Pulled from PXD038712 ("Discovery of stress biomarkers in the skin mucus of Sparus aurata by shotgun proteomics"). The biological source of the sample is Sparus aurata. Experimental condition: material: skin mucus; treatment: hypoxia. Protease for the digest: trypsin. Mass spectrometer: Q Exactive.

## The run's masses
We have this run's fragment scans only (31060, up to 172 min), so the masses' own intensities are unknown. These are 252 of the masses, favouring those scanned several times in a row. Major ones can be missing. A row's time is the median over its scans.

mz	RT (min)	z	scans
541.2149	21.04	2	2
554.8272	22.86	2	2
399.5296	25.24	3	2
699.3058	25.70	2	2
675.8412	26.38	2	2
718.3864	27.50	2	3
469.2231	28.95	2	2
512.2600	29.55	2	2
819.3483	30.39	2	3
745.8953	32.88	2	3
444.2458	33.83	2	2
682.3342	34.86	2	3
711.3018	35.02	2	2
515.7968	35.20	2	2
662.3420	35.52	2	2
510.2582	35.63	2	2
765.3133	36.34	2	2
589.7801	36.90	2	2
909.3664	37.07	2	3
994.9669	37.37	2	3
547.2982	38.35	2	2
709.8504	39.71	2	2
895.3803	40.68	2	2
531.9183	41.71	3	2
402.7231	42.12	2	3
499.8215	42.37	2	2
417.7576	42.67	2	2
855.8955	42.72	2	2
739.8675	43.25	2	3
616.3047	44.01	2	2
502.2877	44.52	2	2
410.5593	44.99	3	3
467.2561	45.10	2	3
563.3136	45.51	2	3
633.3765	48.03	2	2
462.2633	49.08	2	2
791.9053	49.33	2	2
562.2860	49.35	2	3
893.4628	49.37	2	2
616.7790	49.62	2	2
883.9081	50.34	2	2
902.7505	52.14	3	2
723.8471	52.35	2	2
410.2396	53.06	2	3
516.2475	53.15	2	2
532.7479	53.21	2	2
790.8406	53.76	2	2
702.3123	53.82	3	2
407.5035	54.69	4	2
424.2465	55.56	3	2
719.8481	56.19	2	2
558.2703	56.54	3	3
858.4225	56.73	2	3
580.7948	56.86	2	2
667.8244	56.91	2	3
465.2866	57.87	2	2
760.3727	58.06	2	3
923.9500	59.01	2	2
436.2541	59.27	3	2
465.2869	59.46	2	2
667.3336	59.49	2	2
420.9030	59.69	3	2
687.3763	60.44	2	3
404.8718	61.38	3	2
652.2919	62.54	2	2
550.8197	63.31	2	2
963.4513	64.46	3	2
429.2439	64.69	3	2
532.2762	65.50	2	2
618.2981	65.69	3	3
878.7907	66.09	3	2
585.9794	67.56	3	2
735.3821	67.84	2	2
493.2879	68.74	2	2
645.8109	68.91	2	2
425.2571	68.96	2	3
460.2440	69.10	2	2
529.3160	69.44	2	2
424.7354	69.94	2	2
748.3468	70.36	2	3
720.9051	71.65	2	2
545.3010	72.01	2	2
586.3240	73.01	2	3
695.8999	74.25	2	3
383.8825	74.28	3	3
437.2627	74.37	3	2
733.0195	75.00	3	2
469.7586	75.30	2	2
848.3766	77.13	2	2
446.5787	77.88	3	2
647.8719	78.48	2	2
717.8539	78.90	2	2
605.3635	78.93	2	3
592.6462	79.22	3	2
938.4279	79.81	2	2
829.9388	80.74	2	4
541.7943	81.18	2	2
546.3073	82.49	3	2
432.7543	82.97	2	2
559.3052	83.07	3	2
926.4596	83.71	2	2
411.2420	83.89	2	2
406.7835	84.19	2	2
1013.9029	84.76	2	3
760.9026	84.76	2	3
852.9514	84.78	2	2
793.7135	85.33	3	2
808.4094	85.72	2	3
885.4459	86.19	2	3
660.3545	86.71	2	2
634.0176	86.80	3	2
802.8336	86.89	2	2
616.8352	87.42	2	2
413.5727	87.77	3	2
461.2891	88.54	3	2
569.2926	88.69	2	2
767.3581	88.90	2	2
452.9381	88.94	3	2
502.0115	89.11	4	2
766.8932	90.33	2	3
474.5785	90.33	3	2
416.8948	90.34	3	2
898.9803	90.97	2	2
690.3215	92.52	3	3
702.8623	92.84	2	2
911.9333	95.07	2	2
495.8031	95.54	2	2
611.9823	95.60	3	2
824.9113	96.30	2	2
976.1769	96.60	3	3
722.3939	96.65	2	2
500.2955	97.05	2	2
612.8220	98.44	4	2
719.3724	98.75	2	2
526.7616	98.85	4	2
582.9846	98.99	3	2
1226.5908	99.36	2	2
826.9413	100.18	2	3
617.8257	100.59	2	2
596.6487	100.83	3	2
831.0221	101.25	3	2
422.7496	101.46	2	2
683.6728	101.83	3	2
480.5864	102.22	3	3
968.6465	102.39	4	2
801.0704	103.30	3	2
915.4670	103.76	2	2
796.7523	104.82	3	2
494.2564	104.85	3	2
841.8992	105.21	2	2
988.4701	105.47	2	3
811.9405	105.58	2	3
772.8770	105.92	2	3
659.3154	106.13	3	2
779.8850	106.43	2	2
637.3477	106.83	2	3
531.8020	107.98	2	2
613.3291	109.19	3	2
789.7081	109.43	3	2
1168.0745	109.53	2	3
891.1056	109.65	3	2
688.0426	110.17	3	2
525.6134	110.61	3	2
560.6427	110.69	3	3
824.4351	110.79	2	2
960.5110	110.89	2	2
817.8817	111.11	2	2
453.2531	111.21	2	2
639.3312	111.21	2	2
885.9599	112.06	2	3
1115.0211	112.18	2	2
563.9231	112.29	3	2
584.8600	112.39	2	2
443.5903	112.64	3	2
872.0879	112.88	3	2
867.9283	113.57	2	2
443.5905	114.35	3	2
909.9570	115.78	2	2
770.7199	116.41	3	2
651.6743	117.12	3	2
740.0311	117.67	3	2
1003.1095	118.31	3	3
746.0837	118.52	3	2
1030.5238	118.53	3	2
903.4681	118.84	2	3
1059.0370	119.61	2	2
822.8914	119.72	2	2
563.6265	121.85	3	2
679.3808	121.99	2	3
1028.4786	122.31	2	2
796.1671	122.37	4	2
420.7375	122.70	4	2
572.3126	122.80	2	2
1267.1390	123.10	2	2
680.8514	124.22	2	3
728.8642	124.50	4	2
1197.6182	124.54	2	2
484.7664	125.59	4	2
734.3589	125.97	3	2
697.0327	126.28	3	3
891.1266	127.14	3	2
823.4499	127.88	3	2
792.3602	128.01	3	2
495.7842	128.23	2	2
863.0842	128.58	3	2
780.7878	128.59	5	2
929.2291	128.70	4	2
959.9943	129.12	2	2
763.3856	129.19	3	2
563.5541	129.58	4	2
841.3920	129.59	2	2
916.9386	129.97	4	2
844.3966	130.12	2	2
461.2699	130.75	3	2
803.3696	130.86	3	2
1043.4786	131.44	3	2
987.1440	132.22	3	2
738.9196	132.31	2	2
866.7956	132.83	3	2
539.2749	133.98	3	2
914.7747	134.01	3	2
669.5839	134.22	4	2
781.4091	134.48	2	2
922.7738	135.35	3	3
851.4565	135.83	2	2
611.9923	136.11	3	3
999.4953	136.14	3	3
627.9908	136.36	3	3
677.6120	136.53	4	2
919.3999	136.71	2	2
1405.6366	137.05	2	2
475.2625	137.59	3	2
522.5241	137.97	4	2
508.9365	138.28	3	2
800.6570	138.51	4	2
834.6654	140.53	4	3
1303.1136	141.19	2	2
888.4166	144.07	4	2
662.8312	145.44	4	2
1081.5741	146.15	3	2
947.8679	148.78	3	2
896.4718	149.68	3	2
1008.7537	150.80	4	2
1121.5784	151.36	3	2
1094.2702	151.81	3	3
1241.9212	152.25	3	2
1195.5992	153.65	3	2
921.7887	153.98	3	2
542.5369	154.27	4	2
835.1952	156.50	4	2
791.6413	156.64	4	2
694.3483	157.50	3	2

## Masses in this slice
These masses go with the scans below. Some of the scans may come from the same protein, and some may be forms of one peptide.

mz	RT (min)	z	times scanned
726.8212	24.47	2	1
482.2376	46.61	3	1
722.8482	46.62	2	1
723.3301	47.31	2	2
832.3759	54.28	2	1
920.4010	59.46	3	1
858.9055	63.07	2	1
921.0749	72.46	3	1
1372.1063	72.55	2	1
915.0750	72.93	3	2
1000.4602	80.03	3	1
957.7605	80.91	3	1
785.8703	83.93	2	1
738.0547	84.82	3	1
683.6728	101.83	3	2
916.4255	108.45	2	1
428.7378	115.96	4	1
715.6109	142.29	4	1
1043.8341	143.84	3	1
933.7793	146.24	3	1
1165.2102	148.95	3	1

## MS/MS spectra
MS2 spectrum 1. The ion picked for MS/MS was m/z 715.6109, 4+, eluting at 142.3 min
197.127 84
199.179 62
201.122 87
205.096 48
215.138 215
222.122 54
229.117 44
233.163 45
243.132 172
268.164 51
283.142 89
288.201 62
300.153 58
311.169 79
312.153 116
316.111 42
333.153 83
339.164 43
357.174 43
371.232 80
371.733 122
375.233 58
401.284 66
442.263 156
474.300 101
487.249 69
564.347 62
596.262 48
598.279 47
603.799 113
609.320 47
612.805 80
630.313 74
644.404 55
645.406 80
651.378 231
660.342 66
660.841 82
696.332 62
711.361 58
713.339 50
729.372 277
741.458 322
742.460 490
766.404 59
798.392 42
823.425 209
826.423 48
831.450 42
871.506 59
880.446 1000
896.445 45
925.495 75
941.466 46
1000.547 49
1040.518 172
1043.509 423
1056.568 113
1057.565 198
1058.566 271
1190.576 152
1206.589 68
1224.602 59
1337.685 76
Best hit: IEGSDKVPVDPSLFGQFYGGDSYIIR (confidence 99%)
Protein: Gelsolin (GSN, A0A671U3D8)
Annotation: {"int VP": 197.127, "int SL": 201.122, "int FG": 205.096, "a2": 215.138, "b2": 243.132, "y2": 288.201, "b3": 300.153, "int PVD": 312.153, "int FGQ": 333.153, "y3": 401.284, "y4": 564.347, "b12-H2O^2": 603.799, "int PVDPSL": 609.320, "b12^2": 612.805, "y5": 651.378, "b13-H2O^2": 660.342, "b13-H2O^2 isotope": 660.841, "b7": 729.372, "y6": 766.404, "y7": 823.425, "b8": 826.423, "y8": 880.446, "b9": 925.495, "b10": 1040.518, "y9": 1043.509, "y10": 1190.576, "b12-H2O": 1206.589, "b12": 1224.602, "b13": 1337.685}

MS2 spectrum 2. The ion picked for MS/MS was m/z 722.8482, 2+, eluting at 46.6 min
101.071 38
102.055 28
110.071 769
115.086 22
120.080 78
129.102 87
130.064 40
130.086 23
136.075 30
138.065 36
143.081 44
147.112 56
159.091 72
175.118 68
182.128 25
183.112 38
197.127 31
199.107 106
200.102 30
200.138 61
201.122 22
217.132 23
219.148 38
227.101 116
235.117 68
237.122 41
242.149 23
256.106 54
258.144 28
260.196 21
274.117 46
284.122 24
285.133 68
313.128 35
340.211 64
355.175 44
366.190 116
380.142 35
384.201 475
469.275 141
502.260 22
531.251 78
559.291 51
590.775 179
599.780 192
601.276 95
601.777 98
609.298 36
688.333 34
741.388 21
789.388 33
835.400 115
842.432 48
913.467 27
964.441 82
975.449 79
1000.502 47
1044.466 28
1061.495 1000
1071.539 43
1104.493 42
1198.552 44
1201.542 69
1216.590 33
Best hit: VFHPEFEQAGQR (confidence 90%)
Protein: Gelsolin (GSN, A0A671U3D8)
Annotation: {"imm(Q)": 101.071, "imm(E)": 102.055, "imm(H)": 110.071, "imm(F)": 120.080, "y1": 175.118, "int PE-CO": 199.107, "int QA": 200.102, "a2": 219.148, "int PE": 227.101, "int HP": 235.117, "int FH": 285.133, "b3-H2O": 366.190, "b3": 384.201, "y9^2": 531.251, "y5": 559.291, "y10-H2O^2": 590.775, "y10^2": 599.780, "y6": 688.333, "y7": 835.400, "y8": 964.441, "y9-NH3": 1044.466, "y9": 1061.495, "y10": 1198.552}

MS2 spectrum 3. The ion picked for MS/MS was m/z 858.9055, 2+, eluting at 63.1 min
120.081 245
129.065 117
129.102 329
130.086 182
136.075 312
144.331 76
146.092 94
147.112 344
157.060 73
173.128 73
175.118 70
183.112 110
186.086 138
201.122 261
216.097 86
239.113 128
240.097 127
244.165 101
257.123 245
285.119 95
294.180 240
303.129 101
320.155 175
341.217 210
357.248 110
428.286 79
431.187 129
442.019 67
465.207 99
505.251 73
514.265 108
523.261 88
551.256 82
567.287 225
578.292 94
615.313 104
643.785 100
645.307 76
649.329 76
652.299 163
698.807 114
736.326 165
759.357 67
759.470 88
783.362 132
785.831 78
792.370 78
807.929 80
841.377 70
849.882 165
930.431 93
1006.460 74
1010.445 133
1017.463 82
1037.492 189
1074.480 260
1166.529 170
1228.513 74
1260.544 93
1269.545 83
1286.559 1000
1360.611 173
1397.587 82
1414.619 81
Best hit: EVQGHESSTFTGYFK (confidence 90%)
Protein: Gelsolin (GSN, A0A671U3D8)
Annotation: {"imm(F)": 120.081, "y1-H2O": 129.102, "y1-NH3": 130.086, "imm(Y)": 136.075, "y1": 147.112, "int QG": 186.086, "a2": 201.122, "y2": 294.180, "y4": 514.265, "a5": 523.261, "b5": 551.256, "y5": 615.313, "y11-NH3^2": 643.785, "y11^2": 652.299, "y13-NH3^2": 736.326, "prec-H2O^2": 849.882, "y9": 1037.492, "y10": 1166.529, "b12": 1260.544, "y11-NH3": 1286.559, "y12": 1360.611}

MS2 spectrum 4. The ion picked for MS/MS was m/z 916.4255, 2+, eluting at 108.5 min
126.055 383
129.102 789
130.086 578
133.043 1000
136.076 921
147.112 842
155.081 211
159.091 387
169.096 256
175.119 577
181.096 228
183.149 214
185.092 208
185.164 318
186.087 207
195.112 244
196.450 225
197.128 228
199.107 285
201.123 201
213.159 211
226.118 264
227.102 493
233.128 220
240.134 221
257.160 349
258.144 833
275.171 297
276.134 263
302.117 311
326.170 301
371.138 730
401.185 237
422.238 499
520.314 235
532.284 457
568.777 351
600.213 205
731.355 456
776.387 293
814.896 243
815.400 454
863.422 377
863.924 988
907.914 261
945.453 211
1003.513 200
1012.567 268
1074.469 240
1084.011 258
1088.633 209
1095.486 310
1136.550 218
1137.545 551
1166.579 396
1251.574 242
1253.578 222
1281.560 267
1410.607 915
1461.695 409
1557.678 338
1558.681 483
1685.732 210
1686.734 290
Best hit: (pyro)-QVC(cam)PLDNREWEFQK (confidence 99%)
Protein: E3 ubiquitin-protein ligase RBX1 (RBX1, A0A671VZ07)
Annotation: {"y1-H2O": 129.102, "y1-NH3": 130.086, "imm(C(cam))": 133.043, "y1": 147.112, "imm(W)": 159.091, "y2-H2O": 257.160, "y2-NH3": 258.144, "y2": 275.171, "int PLD": 326.170, "b3": 371.138, "y3": 422.238, "y8^2": 568.777, "y11^2": 731.355, "prec-NH3^2": 907.914, "b9": 1095.486, "y8": 1136.550, "y9": 1251.574, "a10": 1253.578, "b10": 1281.560, "b11": 1410.607, "b12": 1557.678, "b12 isotope": 1558.681, "b13": 1685.732, "b13 isotope": 1686.734}

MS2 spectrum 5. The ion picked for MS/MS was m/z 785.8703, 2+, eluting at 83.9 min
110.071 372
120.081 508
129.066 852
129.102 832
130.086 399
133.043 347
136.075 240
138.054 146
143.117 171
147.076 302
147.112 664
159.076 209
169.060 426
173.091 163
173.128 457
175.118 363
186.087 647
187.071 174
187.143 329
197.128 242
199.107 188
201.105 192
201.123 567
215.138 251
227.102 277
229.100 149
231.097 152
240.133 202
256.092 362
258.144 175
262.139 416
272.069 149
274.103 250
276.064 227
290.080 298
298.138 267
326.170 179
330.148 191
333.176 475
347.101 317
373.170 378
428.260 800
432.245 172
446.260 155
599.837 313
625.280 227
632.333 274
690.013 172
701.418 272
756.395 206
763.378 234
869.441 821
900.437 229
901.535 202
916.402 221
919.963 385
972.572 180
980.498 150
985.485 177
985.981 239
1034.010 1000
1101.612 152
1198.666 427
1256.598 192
Best hit: GQEGADLHMWIGEK (confidence 99%)
Protein: Macrophage-capping protein (CAPG, A0A671VU84)
Annotation: {"imm(H)": 110.071, "y1-H2O": 129.102, "y1-NH3": 130.086, "y1": 147.112, "b2-NH3": 169.060, "b2": 186.087, "y2-H2O": 258.144, "y3": 333.176, "y4": 446.260, "y5": 632.333, "y6": 763.378, "y7": 900.437, "y11": 1256.598}
Probably mixed in: VTGDPEATVGLVAVDK, 2+, precursor 785.92. Ions: b2 201.123, y2 262.139, b4 373.170, y4 432.245, y7 701.418, y9 901.535, y10 972.572, y11 1101.612, y12 1198.666

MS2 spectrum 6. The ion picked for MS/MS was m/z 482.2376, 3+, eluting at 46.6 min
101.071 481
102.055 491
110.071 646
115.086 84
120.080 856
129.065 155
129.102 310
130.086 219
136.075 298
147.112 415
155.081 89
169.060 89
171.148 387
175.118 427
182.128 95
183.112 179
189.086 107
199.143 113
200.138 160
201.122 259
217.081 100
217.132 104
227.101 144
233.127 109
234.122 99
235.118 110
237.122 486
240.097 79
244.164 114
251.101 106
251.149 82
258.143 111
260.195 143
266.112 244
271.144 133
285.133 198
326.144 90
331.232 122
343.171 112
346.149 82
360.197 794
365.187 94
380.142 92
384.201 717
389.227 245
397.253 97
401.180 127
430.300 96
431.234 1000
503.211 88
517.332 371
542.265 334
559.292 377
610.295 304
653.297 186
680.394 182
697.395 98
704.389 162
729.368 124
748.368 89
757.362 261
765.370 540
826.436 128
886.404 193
The same neutral mass as scan 2, in a different charge state and at about the same time. The peaks in common include scan 2's b3, y1 and y5.
Best hit: VFHPEFEQAGQR (confidence 99%)
Protein: Gelsolin (GSN, A0A671U3D8)
Annotation: {"imm(Q)": 101.071, "imm(E)": 102.055, "imm(H)": 110.071, "imm(F)": 120.080, "y1": 175.118, "y3-NH3": 343.171, "y3": 360.197, "b3": 384.201, "y4": 431.234, "int PEFE": 503.211, "y5-NH3": 542.265, "y5": 559.292, "b5": 610.295, "a6": 729.368, "b6": 757.362, "b7": 886.404}
Probably mixed in: TYDLQESNVHLK, 3+, precursor 482.91. Ions: y1 147.112, y2 260.195, b3 380.142, y3 397.253, y6 697.395, y7 826.436

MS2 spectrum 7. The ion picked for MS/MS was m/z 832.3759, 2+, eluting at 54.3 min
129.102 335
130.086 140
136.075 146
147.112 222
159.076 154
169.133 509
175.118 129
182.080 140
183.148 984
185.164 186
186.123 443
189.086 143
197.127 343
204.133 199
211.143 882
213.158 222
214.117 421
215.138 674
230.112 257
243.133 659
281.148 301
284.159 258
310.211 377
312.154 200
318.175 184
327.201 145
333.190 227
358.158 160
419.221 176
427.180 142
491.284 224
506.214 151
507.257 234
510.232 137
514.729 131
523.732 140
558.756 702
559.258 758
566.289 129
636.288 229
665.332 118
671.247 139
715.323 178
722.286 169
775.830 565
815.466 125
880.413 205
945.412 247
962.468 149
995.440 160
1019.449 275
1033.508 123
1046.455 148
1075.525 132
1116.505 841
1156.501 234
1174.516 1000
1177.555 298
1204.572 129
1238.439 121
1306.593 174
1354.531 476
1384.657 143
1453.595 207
Best hit: IPVDDEDGQEFTNGK (confidence 99%)
Protein: Non-muscle caldesmon-like (lsp1a, A0A671U8L8)
Annotation: {"y1-H2O": 129.102, "y1-NH3": 130.086, "y1": 147.112, "a2": 183.148, "y2-H2O": 186.123, "y2": 204.133, "b2": 211.143, "b3": 310.211, "int PVD": 312.154, "y3": 318.175, "y4": 419.221, "int PVDD": 427.180, "y5": 566.289, "int PVDDED": 671.247, "y14^2": 775.830, "y8": 880.413, "y9": 995.440, "y12": 1354.531, "y13": 1453.595}

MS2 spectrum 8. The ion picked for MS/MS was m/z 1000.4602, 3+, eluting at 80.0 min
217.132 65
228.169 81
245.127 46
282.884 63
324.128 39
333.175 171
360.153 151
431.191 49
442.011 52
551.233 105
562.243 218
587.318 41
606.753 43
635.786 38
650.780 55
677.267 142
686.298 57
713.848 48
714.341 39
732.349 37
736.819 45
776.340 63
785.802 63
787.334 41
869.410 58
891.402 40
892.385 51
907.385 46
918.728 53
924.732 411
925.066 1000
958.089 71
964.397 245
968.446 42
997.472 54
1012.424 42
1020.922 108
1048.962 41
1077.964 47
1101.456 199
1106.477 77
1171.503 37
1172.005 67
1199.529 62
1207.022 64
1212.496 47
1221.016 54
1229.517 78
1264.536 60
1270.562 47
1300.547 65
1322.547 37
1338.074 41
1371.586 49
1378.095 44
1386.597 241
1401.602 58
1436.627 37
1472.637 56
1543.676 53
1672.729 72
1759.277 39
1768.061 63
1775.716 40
Best hit: KVPFDASTLHQSDAMAAQHGMVDGGDGEK (confidence 99%)
Protein: Gelsolin (GSN, A0A671U3D8)
Annotation: {"int PF-CO": 217.132, "b2": 228.169, "int PF": 245.127, "y3": 333.175, "int PFD": 360.153, "int PFDA": 431.191, "y11^2": 551.233, "y6": 562.243, "b5": 587.318, "y12-NH3^2": 606.753, "y13^2": 650.780, "y7": 677.267, "y14^2": 686.298, "b13^2": 713.848, "y8": 776.340, "y16^2": 787.334, "y26^3": 892.385, "y9": 907.385, "y27^3": 924.732, "y27^3 isotope": 925.066, "y10": 964.397, "y20^2": 1020.922, "y11": 1101.456, "y23^2": 1171.503, "y23^2 isotope": 1172.005, "y24^2": 1207.022, "y12-NH3": 1212.496, "y12": 1229.517, "y25^2": 1264.536, "y13": 1300.547, "y26^2": 1338.074, "y14": 1371.586, "y27^2": 1386.597, "y18": 1775.716}

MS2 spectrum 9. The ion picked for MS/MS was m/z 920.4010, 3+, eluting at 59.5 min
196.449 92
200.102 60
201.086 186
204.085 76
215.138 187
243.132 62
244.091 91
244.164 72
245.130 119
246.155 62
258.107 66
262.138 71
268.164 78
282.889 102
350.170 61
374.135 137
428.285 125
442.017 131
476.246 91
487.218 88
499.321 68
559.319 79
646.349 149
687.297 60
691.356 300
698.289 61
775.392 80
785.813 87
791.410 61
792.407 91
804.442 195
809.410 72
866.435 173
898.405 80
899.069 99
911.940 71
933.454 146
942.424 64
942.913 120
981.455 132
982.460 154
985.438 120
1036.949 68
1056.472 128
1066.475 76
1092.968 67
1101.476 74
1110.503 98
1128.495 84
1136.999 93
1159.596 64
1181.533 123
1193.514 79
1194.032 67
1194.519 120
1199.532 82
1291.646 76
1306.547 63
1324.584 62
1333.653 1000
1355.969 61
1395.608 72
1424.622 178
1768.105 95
Best hit: M(ox)PELAESTPEEDSKADASNSAC(cam)LYK (confidence 90%)
Protein: Macrophage-capping protein (CAPG, A0A671VU84)
Annotation: {"b3": 374.135, "b4": 487.218, "b6": 687.297, "prec-CH4SO^3": 899.069, "y8": 942.424, "y17^2": 942.913, "y19^2": 1036.949, "y20-NH3^2": 1092.968, "b10": 1101.476, "y10": 1128.495, "y21^2": 1136.999, "y11-H2O": 1181.533, "y22^2": 1193.514, "y11": 1199.532}

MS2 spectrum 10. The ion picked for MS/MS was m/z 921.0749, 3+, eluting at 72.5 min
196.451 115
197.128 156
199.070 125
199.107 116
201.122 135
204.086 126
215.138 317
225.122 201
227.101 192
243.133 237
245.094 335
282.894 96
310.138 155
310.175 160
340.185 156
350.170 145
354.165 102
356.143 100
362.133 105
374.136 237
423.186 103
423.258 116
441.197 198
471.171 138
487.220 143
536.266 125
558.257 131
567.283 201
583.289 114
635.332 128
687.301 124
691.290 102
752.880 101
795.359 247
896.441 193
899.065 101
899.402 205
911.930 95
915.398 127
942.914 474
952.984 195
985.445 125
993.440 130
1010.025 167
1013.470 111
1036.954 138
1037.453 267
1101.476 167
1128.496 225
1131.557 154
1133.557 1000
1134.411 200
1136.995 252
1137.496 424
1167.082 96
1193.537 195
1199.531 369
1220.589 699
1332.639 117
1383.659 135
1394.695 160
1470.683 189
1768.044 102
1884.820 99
Best hit: M(ox)PELAESTPEEDSKADASNSAC(cam)LYK via the M+2 peak (confidence 95%); alternatively MP(ox)ELAESTPEEDSKADASNSAC(cam)LYK via the M+2 peak (confidence 5%)
Positional isomers that this scan does not fully resolve.
Protein: Macrophage-capping protein (CAPG, A0A671VU84)
Annotation for the first candidate: {"b2": 245.094, "b3-CH4SO": 310.138, "y2": 310.175, "int PEL": 340.185, "int PEE": 356.143, "b3": 374.136, "y3": 423.258, "int PEED": 471.171, "b4": 487.220, "b5": 558.257, "y4": 583.289, "b6": 687.301, "prec-CH4SO^3": 899.065, "prec-CH4SO^3 isotope": 899.402, "y17^2": 942.914, "y18^2": 993.440, "y9": 1013.470, "y19^2": 1036.954, "y19^2 isotope": 1037.453, "b10": 1101.476, "y10": 1128.496, "y21^2": 1136.995, "y21^2 isotope": 1137.496, "y22^2": 1193.537, "y11": 1199.531, "y17": 1884.820}

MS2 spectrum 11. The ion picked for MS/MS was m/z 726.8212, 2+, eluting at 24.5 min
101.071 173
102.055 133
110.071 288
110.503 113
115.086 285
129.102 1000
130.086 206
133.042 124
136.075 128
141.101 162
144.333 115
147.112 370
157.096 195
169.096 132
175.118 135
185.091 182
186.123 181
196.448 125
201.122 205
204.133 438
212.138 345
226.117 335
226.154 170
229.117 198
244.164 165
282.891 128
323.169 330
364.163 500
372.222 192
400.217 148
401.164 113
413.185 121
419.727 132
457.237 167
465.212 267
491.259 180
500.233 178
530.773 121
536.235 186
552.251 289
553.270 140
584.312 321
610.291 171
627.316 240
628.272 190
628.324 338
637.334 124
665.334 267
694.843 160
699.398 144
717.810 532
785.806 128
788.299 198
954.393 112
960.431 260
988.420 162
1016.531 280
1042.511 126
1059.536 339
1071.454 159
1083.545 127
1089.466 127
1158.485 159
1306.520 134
Best hit: EREHLC(cam)YTC(cam)GK (confidence 98%)
Protein: CCHC-type zinc finger, nucleic acid binding protein a (ZCCHC13, A0A671VZK3)
Annotation: {"a1": 102.055, "imm(H)": 110.071, "y1-H2O": 129.102, "y1-NH3": 130.086, "imm(C(cam))": 133.042, "imm(Y)": 136.075, "y1": 147.112, "y2-H2O": 186.123, "y2": 204.133, "y3": 364.163, "b6^2": 413.185, "y4": 465.212, "b8-H2O^2": 536.235, "b4": 552.251, "y5": 628.272, "a5": 637.334, "b5": 665.334, "prec-H2O^2": 717.810, "y6": 788.299, "a7": 960.431, "b7": 988.420, "b8-H2O": 1071.454, "b8": 1089.466, "b10": 1306.520}

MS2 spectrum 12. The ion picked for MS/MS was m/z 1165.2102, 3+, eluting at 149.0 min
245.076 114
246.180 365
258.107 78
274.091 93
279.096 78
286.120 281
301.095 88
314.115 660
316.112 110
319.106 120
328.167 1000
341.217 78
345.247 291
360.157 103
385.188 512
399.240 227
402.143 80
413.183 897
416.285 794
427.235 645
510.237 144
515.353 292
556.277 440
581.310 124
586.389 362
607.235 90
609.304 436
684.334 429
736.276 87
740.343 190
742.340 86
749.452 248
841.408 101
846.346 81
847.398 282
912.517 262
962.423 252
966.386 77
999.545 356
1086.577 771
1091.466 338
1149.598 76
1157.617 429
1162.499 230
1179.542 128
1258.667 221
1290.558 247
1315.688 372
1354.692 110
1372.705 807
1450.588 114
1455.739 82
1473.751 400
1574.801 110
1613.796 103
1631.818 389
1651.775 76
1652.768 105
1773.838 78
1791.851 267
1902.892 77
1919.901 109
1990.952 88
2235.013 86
Best hit: unassigned

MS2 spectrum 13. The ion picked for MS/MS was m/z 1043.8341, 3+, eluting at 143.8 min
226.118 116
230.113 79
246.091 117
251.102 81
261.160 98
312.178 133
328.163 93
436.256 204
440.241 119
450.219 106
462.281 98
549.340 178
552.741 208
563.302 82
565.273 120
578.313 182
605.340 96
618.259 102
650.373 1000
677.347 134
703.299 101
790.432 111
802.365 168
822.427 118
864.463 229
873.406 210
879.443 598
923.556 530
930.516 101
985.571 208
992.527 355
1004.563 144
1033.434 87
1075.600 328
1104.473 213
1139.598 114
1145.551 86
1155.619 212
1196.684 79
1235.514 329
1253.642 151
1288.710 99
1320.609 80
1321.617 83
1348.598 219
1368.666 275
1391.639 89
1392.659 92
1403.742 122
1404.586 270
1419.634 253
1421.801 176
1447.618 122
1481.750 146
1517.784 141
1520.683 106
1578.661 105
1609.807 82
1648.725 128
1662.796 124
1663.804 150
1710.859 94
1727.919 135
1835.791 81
Best hit: SSRDEQVAC(cam)AMLATQLDNFLGGDPIQHR (confidence 99%)
Protein: Macrophage-capping protein (CAPG, A0A671VU84)
Annotation: {"int TQ": 230.113, "int FL": 261.160, "y2": 312.178, "y3": 440.241, "b10^2": 552.741, "b11^2": 618.259, "y5": 650.373, "b6": 703.299, "b7": 802.365, "y7": 822.427, "b8": 873.406, "y8": 879.443, "y9": 992.527, "b9": 1033.434, "b10": 1104.473, "y10": 1139.598, "b11": 1235.514, "y11": 1253.642, "a12": 1320.609, "a12 isotope": 1321.617, "b12": 1348.598, "y12": 1368.666, "y25-NH3^2": 1391.639, "b13": 1419.634, "y13": 1481.750, "b14": 1520.683, "y14": 1609.807, "y15": 1710.859}

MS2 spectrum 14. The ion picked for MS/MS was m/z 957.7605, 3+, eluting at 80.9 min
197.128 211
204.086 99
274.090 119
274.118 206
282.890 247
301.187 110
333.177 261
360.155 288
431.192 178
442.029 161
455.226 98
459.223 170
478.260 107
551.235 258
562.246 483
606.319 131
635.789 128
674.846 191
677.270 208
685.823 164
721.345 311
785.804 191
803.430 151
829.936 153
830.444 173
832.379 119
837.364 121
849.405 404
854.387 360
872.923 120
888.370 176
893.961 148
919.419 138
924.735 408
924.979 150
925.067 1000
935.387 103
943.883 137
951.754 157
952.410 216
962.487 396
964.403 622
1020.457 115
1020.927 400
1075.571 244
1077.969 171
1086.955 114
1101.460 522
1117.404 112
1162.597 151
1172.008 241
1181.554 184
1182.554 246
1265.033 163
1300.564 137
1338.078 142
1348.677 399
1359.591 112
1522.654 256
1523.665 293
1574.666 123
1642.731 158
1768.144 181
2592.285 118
Against scan 8, this peptide measures about 128.10 Da lighter. Recurring here: scan 8's y7, y10, y11, y11^2, y13, y20^2, y26^2 and y27^3. Moved by the same mass: that scan's b5 to 459.223 (b4 here).
Best hit: VPFDASTLHQSDAMAAQHGMVDGGDGEK (confidence 90%)
Protein: Gelsolin (GSN, A0A671U3D8)
Annotation: {"b2": 197.128, "y3": 333.177, "int PFD": 360.155, "int PFDA": 431.192, "b4": 459.223, "y11^2": 551.235, "y6": 562.246, "y7": 677.270, "y18^2": 888.370, "y27^3": 924.735, "y27^3 isotope": 925.067, "y19-NH3^2": 943.883, "prec-H2O^3": 951.754, "y10": 964.403, "y20^2": 1020.927, "y11": 1101.460, "y13": 1300.564, "y26^2": 1338.078}

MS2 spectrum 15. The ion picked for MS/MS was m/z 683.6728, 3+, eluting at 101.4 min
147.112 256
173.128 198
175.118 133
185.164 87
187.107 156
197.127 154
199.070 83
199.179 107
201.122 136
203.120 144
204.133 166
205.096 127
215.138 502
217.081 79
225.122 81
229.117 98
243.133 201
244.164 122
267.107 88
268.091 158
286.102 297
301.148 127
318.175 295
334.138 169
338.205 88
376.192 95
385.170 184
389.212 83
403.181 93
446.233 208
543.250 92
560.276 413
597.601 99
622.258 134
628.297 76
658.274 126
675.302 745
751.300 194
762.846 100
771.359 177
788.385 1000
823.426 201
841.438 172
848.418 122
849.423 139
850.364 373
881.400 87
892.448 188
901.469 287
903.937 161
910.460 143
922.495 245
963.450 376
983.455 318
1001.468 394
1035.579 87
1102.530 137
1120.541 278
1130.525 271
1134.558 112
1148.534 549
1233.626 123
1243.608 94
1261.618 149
Best hit: ELLVRDDC(cam)FILDNGANGK (confidence 99%)
Protein: Macrophage-capping protein (CAPG, A0A671VU84)
Annotation: {"y1": 147.112, "y2-NH3": 187.107, "int LD-CO": 201.122, "y2": 204.133, "a2": 215.138, "b2-H2O": 225.122, "int LD": 229.117, "b2": 243.133, "y3-NH3": 301.148, "y3": 318.175, "b3-H2O": 338.205, "y4": 389.212, "y5": 446.233, "y6-NH3": 543.250, "y6": 560.276, "y7-NH3": 658.274, "y7": 675.302, "y8-NH3": 771.359, "y8": 788.385, "b7-H2O": 823.426, "b7": 841.438, "y9": 901.469, "y16^2": 903.937, "b8-H2O": 983.455, "b8": 1001.468, "a9": 1120.541, "b9-H2O": 1130.525, "b9": 1148.534, "a10": 1233.626, "b10-H2O": 1243.608, "b10": 1261.618}

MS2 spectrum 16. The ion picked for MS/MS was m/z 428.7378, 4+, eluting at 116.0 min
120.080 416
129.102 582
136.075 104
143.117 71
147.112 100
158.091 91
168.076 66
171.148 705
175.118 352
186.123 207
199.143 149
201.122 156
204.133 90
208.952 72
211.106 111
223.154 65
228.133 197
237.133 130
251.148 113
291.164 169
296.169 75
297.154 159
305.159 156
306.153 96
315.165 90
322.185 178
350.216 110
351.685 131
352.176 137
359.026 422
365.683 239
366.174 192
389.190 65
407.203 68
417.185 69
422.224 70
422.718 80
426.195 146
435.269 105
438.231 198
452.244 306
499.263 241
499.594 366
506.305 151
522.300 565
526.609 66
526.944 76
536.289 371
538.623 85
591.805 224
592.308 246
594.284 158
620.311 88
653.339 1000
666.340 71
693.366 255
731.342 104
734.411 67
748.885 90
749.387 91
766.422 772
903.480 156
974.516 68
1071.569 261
Best hit: VVQGKEPAHLMSLFR (confidence 99%)
Protein: Gelsolin (GSN, A0A671U3D8)
Annotation: {"imm(F)": 120.080, "y1-NH3": 158.091, "a2": 171.148, "y1": 175.118, "int GK": 186.123, "b2": 199.143, "int SL": 201.122, "int HL-CO": 223.154, "int VQ": 228.133, "int HL": 251.148, "int GKE-H2O": 297.154, "y2-NH3": 305.159, "int PAH": 306.153, "int GKE": 315.165, "y2": 322.185, "y3": 435.269, "y7^2": 452.244, "y4": 522.300, "y9^2": 536.289, "y10-H2O^2": 591.805, "y10-H2O^2 isotope": 592.308, "y5": 653.339, "y12^2": 693.366, "y13-NH3^2": 748.885, "y13-NH3^2 isotope": 749.387, "y6": 766.422, "y7": 903.480, "y8": 974.516, "y9": 1071.569}

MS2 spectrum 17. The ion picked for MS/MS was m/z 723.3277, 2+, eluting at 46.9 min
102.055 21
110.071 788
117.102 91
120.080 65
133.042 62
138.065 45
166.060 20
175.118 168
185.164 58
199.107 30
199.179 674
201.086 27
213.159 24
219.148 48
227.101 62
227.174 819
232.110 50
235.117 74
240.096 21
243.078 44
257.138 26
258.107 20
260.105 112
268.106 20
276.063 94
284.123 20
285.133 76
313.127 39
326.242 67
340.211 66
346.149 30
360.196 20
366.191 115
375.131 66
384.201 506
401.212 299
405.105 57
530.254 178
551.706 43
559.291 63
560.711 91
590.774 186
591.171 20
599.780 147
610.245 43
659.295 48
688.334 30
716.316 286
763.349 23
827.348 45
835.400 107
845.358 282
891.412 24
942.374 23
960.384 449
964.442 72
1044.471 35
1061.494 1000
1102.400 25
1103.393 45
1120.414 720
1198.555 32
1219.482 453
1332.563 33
Best hit: LLVC(cam)DEGEEPER (confidence 90%)
Protein: Gelsolin (GSN, A0A671U3D8)
Annotation: {"imm(E)": 102.055, "imm(C(cam))": 133.042, "y1": 175.118, "int LV-CO": 185.164, "int EP-CO": 199.107, "a2": 199.179, "int LV": 213.159, "int EP": 227.101, "b2": 227.174, "int VC(cam)-CO": 232.110, "int VC(cam)": 260.105, "int C(cam)D": 276.063, "b3": 326.242, "int VC(cam)D": 375.131, "y3": 401.212, "int C(cam)DE": 405.105, "y4": 530.254, "y9-H2O^2": 551.706, "y9^2": 560.711, "y10^2": 610.245, "y5": 659.295, "y6": 716.316, "y7-H2O": 827.348, "y7": 845.358, "y8-H2O": 942.374, "y8": 960.384, "y9-H2O": 1102.400, "y9-NH3": 1103.393, "y9": 1120.414, "y10": 1219.482, "y11": 1332.563}
Probably mixed in: VFHPEFEQAGQR, 2+, precursor 722.85. Ions: y3 360.196, b3 384.201, y5 559.291, y6 688.334, y7 835.400, y8 964.442, y9 1061.494, y10 1198.555

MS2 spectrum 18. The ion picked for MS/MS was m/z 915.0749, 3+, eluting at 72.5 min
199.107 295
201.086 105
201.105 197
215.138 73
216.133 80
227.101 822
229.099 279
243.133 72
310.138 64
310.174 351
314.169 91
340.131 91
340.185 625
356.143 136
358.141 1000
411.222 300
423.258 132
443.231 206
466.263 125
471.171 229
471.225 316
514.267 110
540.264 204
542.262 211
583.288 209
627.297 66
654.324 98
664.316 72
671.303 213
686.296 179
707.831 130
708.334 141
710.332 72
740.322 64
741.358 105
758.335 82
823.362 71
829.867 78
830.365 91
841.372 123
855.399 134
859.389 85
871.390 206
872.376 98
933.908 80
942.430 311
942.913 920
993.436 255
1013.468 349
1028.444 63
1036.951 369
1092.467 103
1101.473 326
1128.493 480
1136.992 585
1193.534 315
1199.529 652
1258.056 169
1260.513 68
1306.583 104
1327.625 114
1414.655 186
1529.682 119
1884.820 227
Relative to scan 9, the neutral mass is about 15.98 Da lighter. Recurring here: scan 9's y8, y10, y11, y17^2, y19^2, y21^2 and y22^2. Moved by the same mass: scan 9's b6 to 671.303.
Best hit: MPELAESTPEEDSKADASNSAC(cam)LYK (confidence 99%)
Protein: Macrophage-capping protein (CAPG, A0A671VU84)
Annotation: {"int TP": 199.107, "int AE": 201.086, "a2": 201.105, "int EL-CO": 215.138, "int SK": 216.133, "int PE": 227.101, "b2": 229.099, "int EL": 243.133, "y2": 310.174, "int ELA": 314.169, "b3-H2O": 340.131, "int PEL": 340.185, "int PEE": 356.143, "b3": 358.141, "int PELA": 411.222, "y3": 423.258, "a4": 443.231, "int PEED": 471.171, "b4": 471.225, "a5": 514.267, "int PELAE": 540.264, "b5": 542.262, "y4": 583.288, "int PELAES": 627.297, "y5": 654.324, "y12^2": 664.316, "b6": 671.303, "int PEEDSK": 686.296, "y13^2": 707.831, "y13^2 isotope": 708.334, "b7-H2O": 740.322, "y6": 741.358, "b7": 758.335, "y15^2": 829.867, "y15^2 isotope": 830.365, "b8-H2O": 841.372, "y7": 855.399, "b8": 859.389, "y24^3": 871.390, "y17-H2O^2": 933.908, "y8": 942.430, "y17^2": 942.913, "y18^2": 993.436, "y9": 1013.468, "y19-NH3^2": 1028.444, "y19^2": 1036.951, "y20-H2O^2": 1092.467, "y20^2": 1101.473, "y10": 1128.493, "y21^2": 1136.992, "y22^2": 1193.534, "y11": 1199.529, "y23^2": 1258.056, "y24^2": 1306.583, "y12": 1327.625, "y13": 1414.655, "y14": 1529.682, "y17": 1884.820}

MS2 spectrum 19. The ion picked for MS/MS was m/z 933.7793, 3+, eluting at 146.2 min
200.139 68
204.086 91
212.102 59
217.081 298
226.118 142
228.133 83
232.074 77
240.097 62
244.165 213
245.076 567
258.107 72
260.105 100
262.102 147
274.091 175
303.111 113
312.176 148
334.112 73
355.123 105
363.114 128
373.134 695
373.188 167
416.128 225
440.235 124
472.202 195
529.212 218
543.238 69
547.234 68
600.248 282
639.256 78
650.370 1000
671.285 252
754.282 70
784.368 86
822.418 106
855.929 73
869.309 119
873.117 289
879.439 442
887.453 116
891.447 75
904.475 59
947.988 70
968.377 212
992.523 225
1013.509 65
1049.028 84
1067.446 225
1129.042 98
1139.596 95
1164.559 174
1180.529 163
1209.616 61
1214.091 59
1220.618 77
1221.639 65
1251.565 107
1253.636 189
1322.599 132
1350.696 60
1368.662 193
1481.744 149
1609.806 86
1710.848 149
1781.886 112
Compared with scan 13, the neutral mass is about 330.16 Da lighter. The peaks in common include scan 13's y8, y9, y10, y11, y12, y13, y14 and y15. Moved by the same mass: scan 13's b6 to 373.134 (b3 here), b7 to 472.202 (b4 here), b8 to 543.238 (b5 here).
Best hit: DEQVAC(cam)AMLATQLDNFLGGDPIQHR (confidence 99%)
Protein: Macrophage-capping protein (CAPG, A0A671VU84)
Annotation: {"int QV-CO": 200.139, "a2": 217.081, "int QV": 228.133, "int AC(cam)": 232.074, "int EQ-H2O": 240.097, "b2": 245.076, "int EQ": 258.107, "int AC(cam)A": 303.111, "y2": 312.176, "b3-H2O": 355.123, "int C(cam)AM": 363.114, "b3": 373.134, "y3": 440.235, "b4": 472.202, "b5": 543.238, "y5": 650.370, "y7": 822.418, "y15^2": 855.929, "y8": 879.439, "y16^2": 891.447, "y17^2": 947.988, "y9": 992.523, "y18^2": 1013.509, "y19^2": 1049.028, "y20^2": 1129.042, "y10": 1139.596, "y21^2": 1164.559, "y22^2": 1214.091, "y11": 1253.636, "y12": 1368.662, "y13": 1481.744, "y14": 1609.806, "y15": 1710.848, "y16": 1781.886}

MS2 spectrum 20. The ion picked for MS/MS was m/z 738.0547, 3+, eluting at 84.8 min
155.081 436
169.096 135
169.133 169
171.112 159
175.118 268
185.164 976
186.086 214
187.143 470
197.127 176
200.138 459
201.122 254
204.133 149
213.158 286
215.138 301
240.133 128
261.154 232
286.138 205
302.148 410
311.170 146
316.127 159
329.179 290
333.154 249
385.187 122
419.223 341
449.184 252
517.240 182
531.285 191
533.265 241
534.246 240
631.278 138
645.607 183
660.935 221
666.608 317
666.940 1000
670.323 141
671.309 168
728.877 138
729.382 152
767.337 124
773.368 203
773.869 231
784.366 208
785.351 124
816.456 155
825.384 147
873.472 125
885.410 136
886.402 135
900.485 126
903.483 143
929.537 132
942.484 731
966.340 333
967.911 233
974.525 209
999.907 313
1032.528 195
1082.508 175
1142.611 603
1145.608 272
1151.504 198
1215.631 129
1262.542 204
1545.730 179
Best hit: AKEPEEAQAILETEQRLEK (confidence 90%)
Protein: Non-muscle caldesmon-like (lsp1a, A0A671U8L8)
Annotation: {"b2": 200.138, "b3-H2O": 311.170, "b3": 329.179, "y7": 903.483, "y16^2": 942.484, "y8": 1032.528, "y9": 1145.608}

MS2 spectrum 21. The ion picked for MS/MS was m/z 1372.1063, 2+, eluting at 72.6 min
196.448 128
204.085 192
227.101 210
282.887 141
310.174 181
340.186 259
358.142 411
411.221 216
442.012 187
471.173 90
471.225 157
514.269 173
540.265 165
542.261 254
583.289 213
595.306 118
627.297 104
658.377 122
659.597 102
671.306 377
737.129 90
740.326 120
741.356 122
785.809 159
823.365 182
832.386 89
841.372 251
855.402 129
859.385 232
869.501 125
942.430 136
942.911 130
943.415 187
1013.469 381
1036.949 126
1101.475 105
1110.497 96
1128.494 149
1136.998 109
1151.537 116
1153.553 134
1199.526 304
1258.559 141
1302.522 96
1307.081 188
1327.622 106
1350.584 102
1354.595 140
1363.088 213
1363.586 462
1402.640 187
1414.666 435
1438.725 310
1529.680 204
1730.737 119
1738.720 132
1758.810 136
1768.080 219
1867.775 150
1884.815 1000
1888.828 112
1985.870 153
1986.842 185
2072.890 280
Same neutral mass as scan 18, at another charge and at about the same time. Recurring here: scan 18's y12, y13, y14, y17, y17^2, y19^2, y20^2 and y21^2.
Best hit: MPELAESTPEEDSKADASNSAC(cam)LYK (confidence 99%)
Protein: Macrophage-capping protein (CAPG, A0A671VU84)
Annotation: {"int PE": 227.101, "y2": 310.174, "int PEL": 340.186, "b3": 358.142, "int PELA": 411.221, "int PEED": 471.173, "b4": 471.225, "a5": 514.269, "int PELAE": 540.265, "b5": 542.261, "y4": 583.289, "int PELAES": 627.297, "b6": 671.306, "b7-H2O": 740.326, "y6": 741.356, "b8-H2O": 841.372, "y7": 855.402, "b8": 859.385, "y8": 942.430, "y17^2": 942.911, "y17^2 isotope": 943.415, "y9": 1013.469, "y19^2": 1036.949, "y20^2": 1101.475, "y10-H2O": 1110.497, "y10": 1128.494, "y21^2": 1136.998, "y11": 1199.526, "y12": 1327.622, "prec-H2O^2": 1363.088, "prec-NH3^2": 1363.586, "y13": 1414.666, "y14": 1529.680, "b16": 1730.737, "y17-NH3": 1867.775, "y17": 1884.815, "b18": 1888.828, "y18": 1985.870, "y19": 2072.890}

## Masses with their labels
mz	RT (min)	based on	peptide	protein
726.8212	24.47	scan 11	EREHLC(cam)YTC(cam)GK	ZCCHC13
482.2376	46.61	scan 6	VFHPEFEQAGQR	GSN
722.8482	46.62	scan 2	VFHPEFEQAGQR	GSN
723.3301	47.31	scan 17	LLVC(cam)DEGEEPER	GSN
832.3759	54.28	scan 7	IPVDDEDGQEFTNGK	lsp1a
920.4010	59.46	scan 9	M(ox)PELAESTPEEDSKADASNSAC(cam)LYK	CAPG
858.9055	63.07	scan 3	EVQGHESSTFTGYFK	GSN
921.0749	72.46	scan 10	M(ox)PELAESTPEEDSKADASNSAC(cam)LYK via the M+2 peak (site uncertain)	CAPG
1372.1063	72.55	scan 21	MPELAESTPEEDSKADASNSAC(cam)LYK	CAPG
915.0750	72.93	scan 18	MPELAESTPEEDSKADASNSAC(cam)LYK	CAPG
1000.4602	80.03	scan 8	KVPFDASTLHQSDAMAAQHGMVDGGDGEK	GSN
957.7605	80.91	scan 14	VPFDASTLHQSDAMAAQHGMVDGGDGEK	GSN
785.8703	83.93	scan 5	GQEGADLHMWIGEK	CAPG
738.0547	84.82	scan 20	AKEPEEAQAILETEQRLEK	lsp1a
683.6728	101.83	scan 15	ELLVRDDC(cam)FILDNGANGK	CAPG
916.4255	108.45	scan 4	(pyro)-QVC(cam)PLDNREWEFQK	RBX1
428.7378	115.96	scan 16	VVQGKEPAHLMSLFR	GSN
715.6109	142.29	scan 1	IEGSDKVPVDPSLFGQFYGGDSYIIR	GSN
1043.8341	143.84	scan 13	SSRDEQVAC(cam)AMLATQLDNFLGGDPIQHR	CAPG
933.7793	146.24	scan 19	DEQVAC(cam)AMLATQLDNFLGGDPIQHR	CAPG
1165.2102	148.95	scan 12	no label	-

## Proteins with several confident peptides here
- Scans 1, 2, 3, 6, 8, 14, 16 and 17: 7 peptides of Gelsolin (GSN, A0A671U3D8). These scans cover residues 55-66, 149-163, 259-270, 424-452, 457-482 and 531-545 of its 784 residues.
- Scans 5, 9, 10, 13, 15, 18, 19 and 21: 5 peptides of Macrophage-capping protein (CAPG, A0A671VU84). These scans cover residues 71-112, 241-265 and 287-304 of its 361 residues.
- Scans 7 and 20: 2 peptides of Non-muscle caldesmon-like (lsp1a, A0A671U8L8). These scans cover residues 252-270 and 546-560 of its 567 residues.